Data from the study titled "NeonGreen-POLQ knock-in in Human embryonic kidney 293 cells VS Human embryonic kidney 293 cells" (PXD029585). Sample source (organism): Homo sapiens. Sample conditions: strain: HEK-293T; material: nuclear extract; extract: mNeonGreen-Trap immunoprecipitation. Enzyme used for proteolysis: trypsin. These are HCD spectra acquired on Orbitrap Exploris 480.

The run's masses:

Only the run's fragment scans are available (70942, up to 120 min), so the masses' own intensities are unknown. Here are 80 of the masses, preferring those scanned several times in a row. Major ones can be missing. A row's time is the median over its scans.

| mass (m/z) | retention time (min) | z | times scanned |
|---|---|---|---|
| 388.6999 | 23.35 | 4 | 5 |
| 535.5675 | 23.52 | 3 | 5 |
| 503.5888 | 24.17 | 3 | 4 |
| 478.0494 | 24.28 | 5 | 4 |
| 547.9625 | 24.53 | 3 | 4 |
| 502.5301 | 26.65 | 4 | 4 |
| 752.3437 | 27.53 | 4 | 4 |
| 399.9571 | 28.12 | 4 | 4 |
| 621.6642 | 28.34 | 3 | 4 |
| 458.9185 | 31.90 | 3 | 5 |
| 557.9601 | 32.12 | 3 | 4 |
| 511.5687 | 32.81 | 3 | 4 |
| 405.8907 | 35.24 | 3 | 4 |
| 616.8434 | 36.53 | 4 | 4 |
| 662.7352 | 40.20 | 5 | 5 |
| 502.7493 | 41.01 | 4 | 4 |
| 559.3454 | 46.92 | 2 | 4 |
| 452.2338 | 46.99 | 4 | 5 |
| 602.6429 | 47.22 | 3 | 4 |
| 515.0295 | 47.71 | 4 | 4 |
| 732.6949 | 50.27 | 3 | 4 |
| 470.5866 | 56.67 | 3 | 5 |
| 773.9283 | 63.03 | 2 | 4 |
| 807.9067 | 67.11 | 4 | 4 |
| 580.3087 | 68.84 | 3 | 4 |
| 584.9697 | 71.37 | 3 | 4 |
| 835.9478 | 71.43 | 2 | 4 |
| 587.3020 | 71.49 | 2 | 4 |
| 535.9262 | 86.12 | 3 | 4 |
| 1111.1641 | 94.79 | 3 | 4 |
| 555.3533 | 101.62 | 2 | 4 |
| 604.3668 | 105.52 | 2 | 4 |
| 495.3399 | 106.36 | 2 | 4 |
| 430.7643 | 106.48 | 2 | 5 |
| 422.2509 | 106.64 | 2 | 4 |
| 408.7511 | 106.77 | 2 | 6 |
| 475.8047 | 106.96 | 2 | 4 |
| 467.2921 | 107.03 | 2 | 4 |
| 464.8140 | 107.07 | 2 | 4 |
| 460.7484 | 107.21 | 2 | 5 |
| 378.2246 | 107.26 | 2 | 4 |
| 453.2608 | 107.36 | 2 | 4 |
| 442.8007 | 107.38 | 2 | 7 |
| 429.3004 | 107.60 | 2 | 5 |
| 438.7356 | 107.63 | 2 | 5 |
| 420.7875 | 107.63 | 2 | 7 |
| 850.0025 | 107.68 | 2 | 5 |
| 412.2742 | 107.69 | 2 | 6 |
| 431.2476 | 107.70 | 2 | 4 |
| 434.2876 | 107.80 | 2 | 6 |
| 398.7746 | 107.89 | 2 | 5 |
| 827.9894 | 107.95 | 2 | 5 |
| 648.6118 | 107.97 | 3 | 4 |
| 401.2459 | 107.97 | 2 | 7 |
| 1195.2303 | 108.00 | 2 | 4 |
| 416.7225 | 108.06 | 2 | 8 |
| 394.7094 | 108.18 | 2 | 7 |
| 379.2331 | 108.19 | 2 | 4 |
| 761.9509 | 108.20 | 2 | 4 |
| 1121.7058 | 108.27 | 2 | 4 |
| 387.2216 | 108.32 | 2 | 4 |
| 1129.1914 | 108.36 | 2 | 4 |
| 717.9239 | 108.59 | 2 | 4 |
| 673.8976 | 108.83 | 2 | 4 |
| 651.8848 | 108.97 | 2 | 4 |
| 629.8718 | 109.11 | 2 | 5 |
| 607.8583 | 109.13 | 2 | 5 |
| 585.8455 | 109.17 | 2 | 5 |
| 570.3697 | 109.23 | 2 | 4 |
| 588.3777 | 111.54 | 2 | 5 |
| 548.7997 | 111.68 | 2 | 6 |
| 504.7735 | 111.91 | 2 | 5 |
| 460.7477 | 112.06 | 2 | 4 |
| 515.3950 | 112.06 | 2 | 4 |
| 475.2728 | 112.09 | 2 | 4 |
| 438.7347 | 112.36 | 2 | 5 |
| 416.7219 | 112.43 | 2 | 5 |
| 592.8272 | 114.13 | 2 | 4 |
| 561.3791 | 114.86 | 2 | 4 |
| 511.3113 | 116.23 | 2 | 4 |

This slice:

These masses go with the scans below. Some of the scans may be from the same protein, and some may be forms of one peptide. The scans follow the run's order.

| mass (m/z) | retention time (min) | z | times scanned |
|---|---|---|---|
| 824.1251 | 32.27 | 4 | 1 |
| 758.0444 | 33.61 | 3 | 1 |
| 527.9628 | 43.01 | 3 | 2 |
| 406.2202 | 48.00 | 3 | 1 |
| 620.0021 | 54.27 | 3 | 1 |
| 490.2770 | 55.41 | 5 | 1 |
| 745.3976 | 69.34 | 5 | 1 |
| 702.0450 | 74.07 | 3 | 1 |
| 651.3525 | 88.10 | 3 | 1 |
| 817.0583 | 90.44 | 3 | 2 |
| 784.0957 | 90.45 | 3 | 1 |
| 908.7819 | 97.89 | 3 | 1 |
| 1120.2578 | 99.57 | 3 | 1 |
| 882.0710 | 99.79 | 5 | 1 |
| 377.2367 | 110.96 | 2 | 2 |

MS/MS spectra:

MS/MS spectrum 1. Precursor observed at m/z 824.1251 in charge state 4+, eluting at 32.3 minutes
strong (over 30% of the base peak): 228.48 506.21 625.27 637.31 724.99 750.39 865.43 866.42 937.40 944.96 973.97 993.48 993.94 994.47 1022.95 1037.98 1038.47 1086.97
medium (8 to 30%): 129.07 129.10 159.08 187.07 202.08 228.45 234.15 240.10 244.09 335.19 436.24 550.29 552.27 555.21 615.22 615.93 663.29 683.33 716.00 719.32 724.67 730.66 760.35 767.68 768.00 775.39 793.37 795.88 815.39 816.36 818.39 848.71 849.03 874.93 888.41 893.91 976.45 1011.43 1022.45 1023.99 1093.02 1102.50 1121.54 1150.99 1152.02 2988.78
Interpreted peaks: y2 +SK at 234.15, y3 +T at 335.19, y4 +T at 436.24, y5 +N at 550.29, y6 +S at 637.31, y7 +L at 750.39, y8 +D at 865.43, y9 +Q at 993.48, y10 +Q at 1121.54, b10^2 at 555.21, b14^3 at 506.21, b18^2 at 937.40, b18^3 at 625.27, b19^2 +L at 993.94, b20^2 +G at 1022.45, b21^2 +E at 1086.97, b21^3 at 724.99, b22^2 +Q at 1150.99, b22^3 at 767.68, b24^3 +QD at 848.71, y1-H2O at 129.10, y9-NH3 at 976.45, y10-H2O^2 at 552.27, b10-H3PO4 at 1011.43, b15-H3PO4^2 at 760.35, b18-H3PO4^2 at 888.41, b19-H3PO4^2 at 944.96, b21-H3PO4^2 at 1037.98, int GA at 129.07, int GE-CO at 159.08, int GE at 187.07, int SN at 202.08, b20^2 isotope at 1022.95
Rank 1: DSGSHSQSRS[+79.9663]PGRPTQGALGEQQDLSNTTSK
Probability: 0.25
Close rivals: DS[+79.9663]GSHSQSRSPGRPTQGALGEQQDLSNTTSK [0.25]; DSGS[+79.9663]HSQSRSPGRPTQGALGEQQDLSNTTSK [0.20]; DSGSHS[+79.9663]QSRSPGRPTQGALGEQQDLSNTTSK [0.15]
Protein: Transcriptional activator GLI3 (GLI3, P10071)

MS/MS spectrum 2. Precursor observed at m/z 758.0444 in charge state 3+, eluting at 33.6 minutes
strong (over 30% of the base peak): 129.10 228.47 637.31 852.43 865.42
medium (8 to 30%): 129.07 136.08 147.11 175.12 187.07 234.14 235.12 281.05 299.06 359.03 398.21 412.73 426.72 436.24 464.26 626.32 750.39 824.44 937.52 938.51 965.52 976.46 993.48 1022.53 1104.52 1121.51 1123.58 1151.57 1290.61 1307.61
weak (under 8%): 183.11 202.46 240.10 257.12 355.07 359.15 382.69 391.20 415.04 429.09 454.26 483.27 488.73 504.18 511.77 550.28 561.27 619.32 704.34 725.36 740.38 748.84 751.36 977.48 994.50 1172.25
Interpreted peaks: y1 +K at 147.11, y2 +S at 234.14, y4 +TT at 436.24, y5 +N at 550.28, y6 +S at 637.31, y7 +L at 750.39, y8 +D at 865.42, y9 +Q at 993.48, y10^2 +Q at 561.27, y12 +GE at 1307.61, b4 at 398.21, b8^2 at 391.20, b9 +A at 852.43, b9^2 at 426.72, b10 +L at 965.52, b10^2 at 483.27, b11 +G at 1022.53, b11^2 at 511.77, b12 +E at 1151.57, y1-H2O at 129.10, y6-H2O at 619.32, y9-NH3 at 976.46, y9-NH3^2 at 488.73, y10-NH3 at 1104.52, b8-NH3^2 at 382.69, a9 at 824.44, a10 at 937.52, a12 at 1123.58, int GA at 129.07, int GE at 187.07, int QQ at 257.12
Rank 1: SPGRPTQGALGEQQDLSNTTSK
Probability: 0.99
Protein: Transcriptional activator GLI3 (GLI3, P10071)

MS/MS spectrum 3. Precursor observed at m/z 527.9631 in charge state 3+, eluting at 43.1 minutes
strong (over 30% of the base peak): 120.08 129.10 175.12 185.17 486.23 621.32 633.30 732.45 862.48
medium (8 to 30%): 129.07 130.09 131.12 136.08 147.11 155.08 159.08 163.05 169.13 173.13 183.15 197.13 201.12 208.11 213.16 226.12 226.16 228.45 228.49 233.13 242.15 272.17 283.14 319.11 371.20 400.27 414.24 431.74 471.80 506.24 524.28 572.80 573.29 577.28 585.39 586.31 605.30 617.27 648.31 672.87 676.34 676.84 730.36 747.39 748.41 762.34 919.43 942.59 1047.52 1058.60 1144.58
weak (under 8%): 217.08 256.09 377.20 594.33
Interpreted peaks: y1 +R at 175.12, y7 at 862.48, y7^2 at 431.74, y9 +PV at 1058.60, b2 +IQ at 242.15, b5 +GPQ at 524.28, imm(Y) at 136.08
Rank 1: IQGPQPVPGEIKYR
Probability: 0.90
Protein: Mitochondrial 2-oxodicarboxylate carrier (SLC25A21, Q9BQT8)
Looks chimeric with: RDVDFEGTDEPIFGKKPR, 4+, precursor 527.27. Ions: y2 at 272.17, b3 at 371.20, y3 at 400.27, b4 at 486.23, b5 at 633.30, y6 at 732.45, b6 at 762.34, y8 at 942.59

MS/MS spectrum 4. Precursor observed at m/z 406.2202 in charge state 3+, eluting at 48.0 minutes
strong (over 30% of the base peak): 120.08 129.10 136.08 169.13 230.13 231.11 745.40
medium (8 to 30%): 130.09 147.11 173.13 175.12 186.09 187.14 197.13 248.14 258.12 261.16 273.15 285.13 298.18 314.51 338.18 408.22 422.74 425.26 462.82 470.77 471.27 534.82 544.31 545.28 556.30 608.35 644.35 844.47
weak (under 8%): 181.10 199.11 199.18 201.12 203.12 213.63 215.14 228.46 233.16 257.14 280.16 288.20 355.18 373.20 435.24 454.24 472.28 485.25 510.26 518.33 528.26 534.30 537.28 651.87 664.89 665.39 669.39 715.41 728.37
Interpreted peaks: y1 +K at 147.11, y2 +N at 261.16, y3 +F at 408.22, y4 +H at 545.28, y4^2 at 273.15, y5 +V at 644.35, y6 +T at 745.40, y6^2 at 373.20, y7 +V at 844.47, y7^2 at 422.74, y8^2 +P at 471.27, y8^3 at 314.51, y1-H2O at 129.10, y1-NH3 at 130.09, y4-NH3 at 528.26, y6-NH3 at 728.37, b2-H2O at 258.12, b3-H2O at 355.18, b4-H2O at 454.24, a2 at 248.14, int PVT-H2O at 280.16, int PVT at 298.18, int TVH at 338.18, int TVHF at 485.25, int PVTVH at 534.30, imm(F) at 120.08
Rank 1: QFPVTVHFNK
Probability: 0.99
Protein: Probable ATP-dependent RNA helicase DHX37 (DHX37, Q8IY37)

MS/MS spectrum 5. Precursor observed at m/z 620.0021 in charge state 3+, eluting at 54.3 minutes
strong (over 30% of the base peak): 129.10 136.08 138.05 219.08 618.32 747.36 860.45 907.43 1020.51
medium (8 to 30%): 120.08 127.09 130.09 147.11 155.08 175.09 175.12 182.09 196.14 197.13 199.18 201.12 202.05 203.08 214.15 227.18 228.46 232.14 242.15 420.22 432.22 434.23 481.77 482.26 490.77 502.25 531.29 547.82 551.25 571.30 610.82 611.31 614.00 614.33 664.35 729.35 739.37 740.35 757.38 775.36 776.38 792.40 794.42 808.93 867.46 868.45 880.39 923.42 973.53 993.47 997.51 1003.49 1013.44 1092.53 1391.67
Interpreted peaks: y1 +R at 175.12, y2 +G at 232.14, y4 +AE at 432.22, y5 +V at 531.29, y6 +S at 618.32, y7 +E at 747.36, y8 +L at 860.45, y9 +I at 973.53, y14^2 at 808.93, b2 +QL at 242.15, y7-H2O at 729.35, b4-NH3 at 482.26, b5-NH3 at 611.31, b6-NH3 at 740.35, b7-H2O at 867.46, b7-NH3 at 868.45, b7-H2O^2 at 434.23, b8-H2O^2 at 490.77, a2 at 214.15, precursor-H2O^3 at 614.00, precursor-NH3^3 at 614.33, int IL-CO at 199.18, int IL at 227.18
Rank 1: QLKEEEKILESVAEGR
Probability: 0.99
Protein: Probable ATP-dependent RNA helicase DDX41 (DDX41, Q9UJV9)
Looks chimeric with: AM[+15.9949]LDQLMGTSR, 2+, precursor 619.80. Ions: b2 at 219.08, y4 at 420.22, y6 at 664.35, y7 at 792.40, y8 at 907.43, y9 at 1020.51

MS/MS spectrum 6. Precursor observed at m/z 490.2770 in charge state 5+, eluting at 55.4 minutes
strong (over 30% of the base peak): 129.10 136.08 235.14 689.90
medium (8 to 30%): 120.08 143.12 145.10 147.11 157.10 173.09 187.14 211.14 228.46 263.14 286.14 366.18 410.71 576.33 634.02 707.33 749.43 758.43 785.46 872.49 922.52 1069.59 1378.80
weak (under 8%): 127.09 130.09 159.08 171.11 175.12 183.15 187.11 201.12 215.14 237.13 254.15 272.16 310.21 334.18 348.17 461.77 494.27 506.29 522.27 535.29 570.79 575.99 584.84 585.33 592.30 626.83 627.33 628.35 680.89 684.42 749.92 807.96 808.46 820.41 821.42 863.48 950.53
Interpreted peaks: y1 +K at 147.11, y6 at 684.42, y7 +T at 785.46, y8 +H at 922.52, y8^2 at 461.77, y10^2 +VF at 584.84, y13^2 +HPL at 758.43, y14^2 +V at 807.96, y15^2 +E at 872.49, y17^2 +GV at 950.53, y17^3 at 634.02, b2 +YV at 263.14, b3 +A at 334.18, b10^2 at 535.29, b13^2 +PLV at 689.90, y1-H2O at 129.10, y1-NH3 at 130.09, y10-NH3^2 at 576.33, y13-H2O^2 at 749.43, y13-NH3^2 at 749.92, y15-H2O^2 at 863.48, b13-H2O^2 at 680.89, a2 at 235.14, int VA-CO at 143.12, int AT-CO at 145.10, int GV at 157.10, int VA at 171.11, int AT at 173.09, int PL-CO at 183.15, int TL-CO at 187.14, int PL at 211.14, int TL at 215.14, int VH at 237.13, int VAT-H2O at 254.15, int VAT at 272.16, int GVE at 286.14, int PLV at 310.21, int EVH-H2O at 348.17, int EVH at 366.18, imm(F) at 120.08, imm(Y) at 136.08, y10^2 isotope at 585.33, y14^2 isotope at 808.46
Rank 1: YVATLGVEVHPLVFHTNRGPIK
Probability: 0.99
Protein: GTP-binding nuclear protein Ran (RAN, P62826)

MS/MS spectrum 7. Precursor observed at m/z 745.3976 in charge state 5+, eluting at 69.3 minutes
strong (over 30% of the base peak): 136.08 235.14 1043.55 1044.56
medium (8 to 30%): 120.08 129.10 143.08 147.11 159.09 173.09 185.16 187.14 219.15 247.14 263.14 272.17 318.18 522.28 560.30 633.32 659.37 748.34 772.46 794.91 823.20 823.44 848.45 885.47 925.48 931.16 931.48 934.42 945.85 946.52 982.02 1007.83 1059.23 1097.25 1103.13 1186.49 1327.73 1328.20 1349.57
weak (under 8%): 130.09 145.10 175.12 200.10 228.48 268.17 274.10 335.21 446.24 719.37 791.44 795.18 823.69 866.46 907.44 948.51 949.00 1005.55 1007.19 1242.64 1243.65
Against scan 6, the neutral mass is about 1275.60 Da heavier. The peaks in common include scan 6's b2 and y1. Shifted by that mass, divided by the ion's charge: that scan's y17^3 to 1059.23 (y28^3 here).
Interpreted peaks: y1 +K at 147.11, y6 at 633.32, y7 +D at 748.34, y8 +W at 934.42, y23^3 at 885.47, y24^3 +H at 931.16, y26^3 +EV at 1007.19, y28^3 +GV at 1059.23, b2 +YV at 263.14, y1-H2O at 129.10, y1-NH3 at 130.09, a2 at 235.14, int GPI at 268.17, imm(F) at 120.08, imm(Y) at 136.08, imm(W) at 159.09
Rank 1: YVATLGVEVHPLVFHTNRGPIKFNVWDTAGQEK
Probability: 0.90
Protein: GTP-binding nuclear protein Ran (RAN, P62826)

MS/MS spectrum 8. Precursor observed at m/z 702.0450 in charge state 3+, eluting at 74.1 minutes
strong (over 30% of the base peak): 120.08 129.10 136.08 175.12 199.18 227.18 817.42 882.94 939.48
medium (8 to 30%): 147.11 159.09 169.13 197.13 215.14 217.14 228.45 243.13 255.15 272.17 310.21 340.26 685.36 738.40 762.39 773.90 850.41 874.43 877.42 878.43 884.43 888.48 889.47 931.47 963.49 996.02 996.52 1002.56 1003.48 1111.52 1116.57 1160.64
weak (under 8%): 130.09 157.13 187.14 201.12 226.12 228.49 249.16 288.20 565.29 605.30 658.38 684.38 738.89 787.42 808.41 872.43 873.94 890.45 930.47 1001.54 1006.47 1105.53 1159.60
Interpreted peaks: y1 +R at 175.12, y2 +P at 272.17, y6 at 762.39, y7 +D at 877.42, y8 +E at 1006.47, y9 +V at 1105.53, y13^2 at 773.90, y14^2 +S at 817.42, y15^2 +M at 882.94, y16^2 +I at 939.48, y17^2 +L at 996.02, b2 +LL at 227.18, b3 +I at 340.26, y2-NH3 at 255.15, y14-H2O^2 at 808.41, y15-H2O^2 at 873.94, y15-NH3^2 at 874.43, y16-H2O^2 at 930.47, b14-NH3^2 at 787.42, a2 at 199.18, int TL-CO at 187.14, int TL-H2O at 197.13, int TL at 215.14, imm(F) at 120.08, y17^2 isotope at 996.52
Rank 1: LLIMSATLRVEDFTQNPR
Probability: 0.99
Protein: Probable ATP-dependent RNA helicase DHX37 (DHX37, Q8IY37)

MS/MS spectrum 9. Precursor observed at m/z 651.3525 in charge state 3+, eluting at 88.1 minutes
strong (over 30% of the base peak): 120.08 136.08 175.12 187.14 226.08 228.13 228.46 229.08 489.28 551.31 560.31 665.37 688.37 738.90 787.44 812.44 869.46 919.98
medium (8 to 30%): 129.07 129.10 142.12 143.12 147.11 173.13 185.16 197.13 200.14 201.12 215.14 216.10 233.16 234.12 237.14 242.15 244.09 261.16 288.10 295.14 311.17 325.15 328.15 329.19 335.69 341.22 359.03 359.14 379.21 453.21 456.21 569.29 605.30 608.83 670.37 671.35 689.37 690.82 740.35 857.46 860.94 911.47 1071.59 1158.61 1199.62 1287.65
Interpreted peaks: y1 +R at 175.12, y3 +FG at 379.21, y5 +PE at 605.30, y9^2 at 551.31, y10^2 +D at 608.83, y11^2 +I at 665.37, y12^2 +F at 738.90, y13^2 +F at 812.44, y14^2 +N at 869.46, y15^2 +T at 919.98, b2 +IT at 215.14, b3 +N at 329.19, y7-NH3 at 857.46, y10-NH3 at 1199.62, y15-NH3^2 at 911.47, b2-H2O at 197.13, b3-H2O at 311.17, a2 at 187.14, int NI-CO at 200.14, int TN at 216.10, int NI at 228.13, int FI-CO at 233.16, int FI at 261.16, int FF at 295.14, int NIL at 341.22, imm(F) at 120.08
Rank 1: ITNFFIDNILRPEFGR
Probability: 0.99
Protein: Homeobox protein engrailed-2 (EN2, P19622)

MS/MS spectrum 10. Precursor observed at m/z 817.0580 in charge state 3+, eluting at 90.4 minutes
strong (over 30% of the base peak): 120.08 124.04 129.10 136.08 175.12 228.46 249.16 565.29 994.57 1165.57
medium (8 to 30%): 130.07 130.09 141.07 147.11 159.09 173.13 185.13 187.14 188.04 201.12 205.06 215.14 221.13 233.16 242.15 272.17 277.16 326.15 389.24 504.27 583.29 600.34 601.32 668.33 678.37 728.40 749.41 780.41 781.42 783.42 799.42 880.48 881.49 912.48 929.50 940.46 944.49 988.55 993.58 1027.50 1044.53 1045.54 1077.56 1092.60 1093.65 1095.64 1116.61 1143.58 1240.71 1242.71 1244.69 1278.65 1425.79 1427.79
Interpreted peaks: y1 +K at 147.11, y3 +IE at 389.24, y4 +D at 504.27, y5 +P at 601.32, y8 +AMH at 940.46, y10 +PQ at 1165.57, y10^2 at 583.29, y11 +L at 1278.65, b2 +YL at 277.16, y1-H2O at 129.10, y1-NH3 at 130.09, y2-NH3^2 at 130.07, a2 at 249.16, imm(Y) at 136.08, imm(W) at 159.09
Rank 1: YLLAEYCEWLPQAMHPDIEK
Probability: 0.90
Protein: Probable ATP-dependent RNA helicase DHX37 (DHX37, Q8IY37)

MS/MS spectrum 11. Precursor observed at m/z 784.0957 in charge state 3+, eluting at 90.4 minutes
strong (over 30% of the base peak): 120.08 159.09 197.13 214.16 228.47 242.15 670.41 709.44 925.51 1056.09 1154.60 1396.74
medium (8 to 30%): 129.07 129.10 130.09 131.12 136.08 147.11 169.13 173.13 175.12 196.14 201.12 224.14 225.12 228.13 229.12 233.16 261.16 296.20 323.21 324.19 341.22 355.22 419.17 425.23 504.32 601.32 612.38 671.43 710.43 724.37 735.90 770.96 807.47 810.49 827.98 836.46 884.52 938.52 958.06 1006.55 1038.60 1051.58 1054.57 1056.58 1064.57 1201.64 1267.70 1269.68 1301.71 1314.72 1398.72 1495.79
Interpreted peaks: y1 +K at 147.11, y3^2 +VV at 173.13, y6 +PLD at 670.41, y7 +H at 807.47, y8 +M at 938.52, y9 +L at 1051.58, y10 +C at 1154.60, y11 +I at 1267.70, y12 +E at 1396.74, y13 +V at 1495.79, y21^2 at 1054.57, b2 +QI at 242.15, b3 +V at 341.22, y1-H2O at 129.10, y1-NH3 at 130.09, b2-H2O at 224.14, b2-NH3 at 225.12, b3-H2O at 323.21, b3-NH3 at 324.19, b9-NH3 at 724.37, b10-H2O at 836.46, b12-H2O at 1064.57, a2 at 214.16, int AG at 129.07, int VE-CO at 201.12, int VAG at 228.13, int VE at 229.12
Rank 1: QIVAGGSAGLVEICLMHPLDVVK isolated at M+1
Probability: 0.99
Protein: Mitochondrial 2-oxodicarboxylate carrier (SLC25A21, Q9BQT8)

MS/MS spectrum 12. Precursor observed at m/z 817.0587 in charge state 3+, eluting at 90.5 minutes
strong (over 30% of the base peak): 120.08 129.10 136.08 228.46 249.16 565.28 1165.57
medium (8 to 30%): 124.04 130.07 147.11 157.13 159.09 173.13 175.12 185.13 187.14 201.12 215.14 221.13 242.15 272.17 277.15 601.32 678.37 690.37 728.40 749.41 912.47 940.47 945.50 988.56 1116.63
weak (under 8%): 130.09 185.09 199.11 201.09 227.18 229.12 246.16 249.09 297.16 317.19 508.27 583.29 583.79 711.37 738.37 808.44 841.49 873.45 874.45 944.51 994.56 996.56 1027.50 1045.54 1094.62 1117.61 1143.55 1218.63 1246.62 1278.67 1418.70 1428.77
Same precursor as scan 10 and at about the same time. Shared peaks include scan 10's b2, y1, y5, y8, y10, y10^2 and y11.
Interpreted peaks: y1 +K at 147.11, y5 at 601.32, y6 +H at 738.37, y8 +AM at 940.47, y10 +PQ at 1165.57, y10^2 at 583.29, y11 +L at 1278.67, y19^2 at 1143.55, b2 +YL at 277.15, y1-H2O at 129.10, y1-NH3 at 130.09, y2-NH3^2 at 130.07, a2 at 249.16, int PQA at 297.16, imm(Y) at 136.08, imm(W) at 159.09, y10^2 isotope at 583.79
Rank 1: YLLAEYCEWLPQAMHPDIEK
Probability: 0.90
Protein: Probable ATP-dependent RNA helicase DHX37 (DHX37, Q8IY37)

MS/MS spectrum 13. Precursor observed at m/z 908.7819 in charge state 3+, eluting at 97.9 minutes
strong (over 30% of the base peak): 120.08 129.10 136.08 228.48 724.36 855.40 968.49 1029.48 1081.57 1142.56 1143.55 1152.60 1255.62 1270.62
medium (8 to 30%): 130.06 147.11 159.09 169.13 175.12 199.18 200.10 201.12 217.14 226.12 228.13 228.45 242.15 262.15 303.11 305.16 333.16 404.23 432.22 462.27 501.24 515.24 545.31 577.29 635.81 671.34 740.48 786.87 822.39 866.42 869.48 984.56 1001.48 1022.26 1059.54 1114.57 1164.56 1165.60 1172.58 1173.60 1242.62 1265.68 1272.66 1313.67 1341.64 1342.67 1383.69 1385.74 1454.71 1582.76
Interpreted peaks: y1 +R at 175.12, y2 +S at 262.15, y4 +VT at 462.27, y5 +D at 577.29, y6 +F at 724.36, y7 +M at 855.40, y8 +I at 968.49, y9 +I at 1081.57, y10 +A at 1152.60, y11 +C at 1255.62, y12 +Q at 1383.69, y13 +A at 1454.71, y14 +Q at 1582.76, b8 at 866.42, b9 +Y at 1029.48, b9^2 at 515.24, b10 +I at 1142.56, b11 +Q at 1270.62, b11^2 at 635.81, b12^2 +A at 671.34, b14^2 +QC at 786.87, b15^2 +A at 822.39, b21-H2O^2 at 1172.58, a9 at 1001.48, a10 at 1114.57, a11 at 1242.62, int QA at 200.10, int VT at 201.12, int GGL at 228.13, int IQ at 242.15, int AQC at 303.11, imm(F) at 120.08, imm(Y) at 136.08
Rank 1: FGGLRDGYYIQAQCAIIMFDVTSR
Probability: 0.99
Protein: GTP-binding nuclear protein Ran (RAN, P62826)

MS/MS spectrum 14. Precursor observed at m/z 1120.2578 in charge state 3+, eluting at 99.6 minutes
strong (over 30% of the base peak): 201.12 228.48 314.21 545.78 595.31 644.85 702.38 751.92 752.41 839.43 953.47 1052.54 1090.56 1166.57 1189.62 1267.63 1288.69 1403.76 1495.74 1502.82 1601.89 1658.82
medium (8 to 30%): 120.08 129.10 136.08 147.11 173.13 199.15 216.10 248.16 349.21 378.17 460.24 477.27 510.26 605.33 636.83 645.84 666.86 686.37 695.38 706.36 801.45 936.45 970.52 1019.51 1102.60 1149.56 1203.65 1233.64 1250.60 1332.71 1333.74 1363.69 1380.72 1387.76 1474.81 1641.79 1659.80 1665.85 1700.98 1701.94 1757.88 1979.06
Interpreted peaks: y1 +K at 147.11, y2 +T at 248.16, y3 +T at 349.21, y4 +Q at 477.27, y5 +Q at 605.33, y6 +F at 752.41, y7 +S at 839.43, y8 +N at 953.47, y9 +V at 1052.54, y10 +N at 1166.57, y11 +T at 1267.63, y12 +I at 1380.72, y13 +D at 1495.74, y14 +Y at 1658.82, y15 +V at 1757.88, b2 +SL at 201.12, b3 +I at 314.21, b11 at 1233.64, b12 +V at 1332.71, b12^2 at 666.86, b13 +A at 1403.76, b13^2 at 702.38, b14 +V at 1502.82, b14^2 at 751.92, b15 +V at 1601.89, b15^2 at 801.45, b16 +V at 1700.98, b18 +YD at 1979.06, b22^2 at 1203.65, y1-H2O at 129.10, y4-NH3 at 460.24, y8-NH3 at 936.45, y10-NH3 at 1149.56, y11-NH3 at 1250.60, y12-NH3 at 1363.69, y14-NH3 at 1641.79, a2 at 173.13, int VV at 199.15, int TN at 216.10, int VYD at 378.17, imm(F) at 120.08, imm(Y) at 136.08
Rank 1: SLIPSYIRDSTVAVVVYDITNVNSFQQTTK
Probability: 0.99
Protein: Ras-related protein Rab-6A (RAB6A, P20340)

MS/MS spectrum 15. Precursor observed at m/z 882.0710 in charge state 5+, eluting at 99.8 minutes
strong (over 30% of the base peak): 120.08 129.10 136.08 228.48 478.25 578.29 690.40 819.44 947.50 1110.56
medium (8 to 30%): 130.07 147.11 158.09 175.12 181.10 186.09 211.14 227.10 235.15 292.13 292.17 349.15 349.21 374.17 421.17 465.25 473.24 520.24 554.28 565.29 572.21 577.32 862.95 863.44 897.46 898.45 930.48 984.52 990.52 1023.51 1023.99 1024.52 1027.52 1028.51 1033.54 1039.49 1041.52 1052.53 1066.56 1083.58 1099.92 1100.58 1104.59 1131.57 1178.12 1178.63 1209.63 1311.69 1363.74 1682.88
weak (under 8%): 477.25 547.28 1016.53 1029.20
Interpreted peaks: y1 +K at 147.11, y3 +TT at 349.21, y4 +E at 478.25, y5 +V at 577.32, y6 +I at 690.40, y7 +E at 819.44, y8 +Q at 947.50, y9 +Y at 1110.56, y10 +V at 1209.63, b2 +NA at 186.09, b3 +Y at 349.15, b4 +K at 477.25, b5 +T at 578.29, b9 at 1016.53, b10 +D at 1131.57, b15^2 at 862.95, b20^2 at 1104.59, b21^2 +F at 1178.12, b26^3 at 984.52, b27^3 +F at 1033.54, b28^3 +V at 1066.56, y1-H2O at 129.10, y8-NH3 at 930.48, y8-H2O^2 at 465.25, y9-NH3^2 at 547.28, a2 at 158.09, int PL at 211.14, int PE at 227.10, int YQ at 292.13, int YK at 292.17, int PEF at 374.17, int YQE at 421.17, int VYQE at 520.24, int PLLDD at 554.28, imm(F) at 120.08, imm(Y) at 136.08, b21^2 isotope at 1178.63
Rank 1: NAYKTPLLDDPVFIHPSSVLFKELPEFVVYQEIVETTK
Probability: 0.99
Protein: Probable ATP-dependent RNA helicase DHX37 (DHX37, Q8IY37)

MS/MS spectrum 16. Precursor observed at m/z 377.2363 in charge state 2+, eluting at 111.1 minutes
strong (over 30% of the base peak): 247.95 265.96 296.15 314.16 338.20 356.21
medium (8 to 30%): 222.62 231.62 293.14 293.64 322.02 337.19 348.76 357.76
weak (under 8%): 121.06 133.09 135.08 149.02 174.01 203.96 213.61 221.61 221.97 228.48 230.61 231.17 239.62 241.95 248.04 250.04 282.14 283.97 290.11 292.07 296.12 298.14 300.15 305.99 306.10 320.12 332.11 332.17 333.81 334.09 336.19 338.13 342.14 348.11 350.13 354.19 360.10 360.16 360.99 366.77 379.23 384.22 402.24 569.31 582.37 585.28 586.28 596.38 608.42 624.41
Interpreted peaks: no ion series assigned
Rank 1: no peptide assigned

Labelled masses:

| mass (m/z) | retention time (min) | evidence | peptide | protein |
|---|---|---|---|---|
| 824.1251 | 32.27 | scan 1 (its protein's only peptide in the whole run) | DSGSHSQSRS[+79.9663]PGRPTQGALGEQQDLSNTTSK (site uncertain) | GLI3 (rests on one peptide) |
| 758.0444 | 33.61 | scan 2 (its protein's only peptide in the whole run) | SPGRPTQGALGEQQDLSNTTSK | GLI3 (rests on one peptide) |
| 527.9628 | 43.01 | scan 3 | IQGPQPVPGEIKYR | SLC25A21 |
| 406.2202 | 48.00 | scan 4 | QFPVTVHFNK | DHX37 |
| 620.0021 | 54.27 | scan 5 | QLKEEEKILESVAEGR | DDX41 |
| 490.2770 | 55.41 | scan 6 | YVATLGVEVHPLVFHTNRGPIK | RAN |
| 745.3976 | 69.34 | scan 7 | YVATLGVEVHPLVFHTNRGPIKFNVWDTAGQEK | RAN |
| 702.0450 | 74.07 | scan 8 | LLIMSATLRVEDFTQNPR | DHX37 |
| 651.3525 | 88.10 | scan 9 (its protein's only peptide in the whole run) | ITNFFIDNILRPEFGR | EN2 (rests on one peptide) |
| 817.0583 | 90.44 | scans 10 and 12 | YLLAEYCEWLPQAMHPDIEK | DHX37 |
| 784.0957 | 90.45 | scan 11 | QIVAGGSAGLVEICLMHPLDVVK isolated at M+1 | SLC25A21 |
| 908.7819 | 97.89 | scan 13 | FGGLRDGYYIQAQCAIIMFDVTSR | RAN |
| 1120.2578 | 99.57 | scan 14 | SLIPSYIRDSTVAVVVYDITNVNSFQQTTK | RAB6A |
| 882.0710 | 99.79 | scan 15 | NAYKTPLLDDPVFIHPSSVLFKELPEFVVYQEIVETTK | DHX37 |
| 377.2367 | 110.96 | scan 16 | unlabelled | - |

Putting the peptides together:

- Scans 1 and 2: 2 peptides of Transcriptional activator GLI3 (GLI3, P10071). These scans cover residues 655-685 of its 1580 residues.
- Scans 3 and 11: 2 peptides of Mitochondrial 2-oxodicarboxylate carrier (SLC25A21, Q9BQT8). These scans cover residues 16-38 and 235-248 of its 299 residues.
- Scans 4, 8, 10, 12 and 15: 4 peptides of Probable ATP-dependent RNA helicase DHX37 (DHX37, Q8IY37). These scans cover residues 404-421, 436-445, 953-990 and 1130-1149 of its 1157 residues.
- Scans 6, 7 and 13: 3 peptides of GTP-binding nuclear protein Ran (RAN, P62826). These scans cover residues 39-95 of its 216 residues.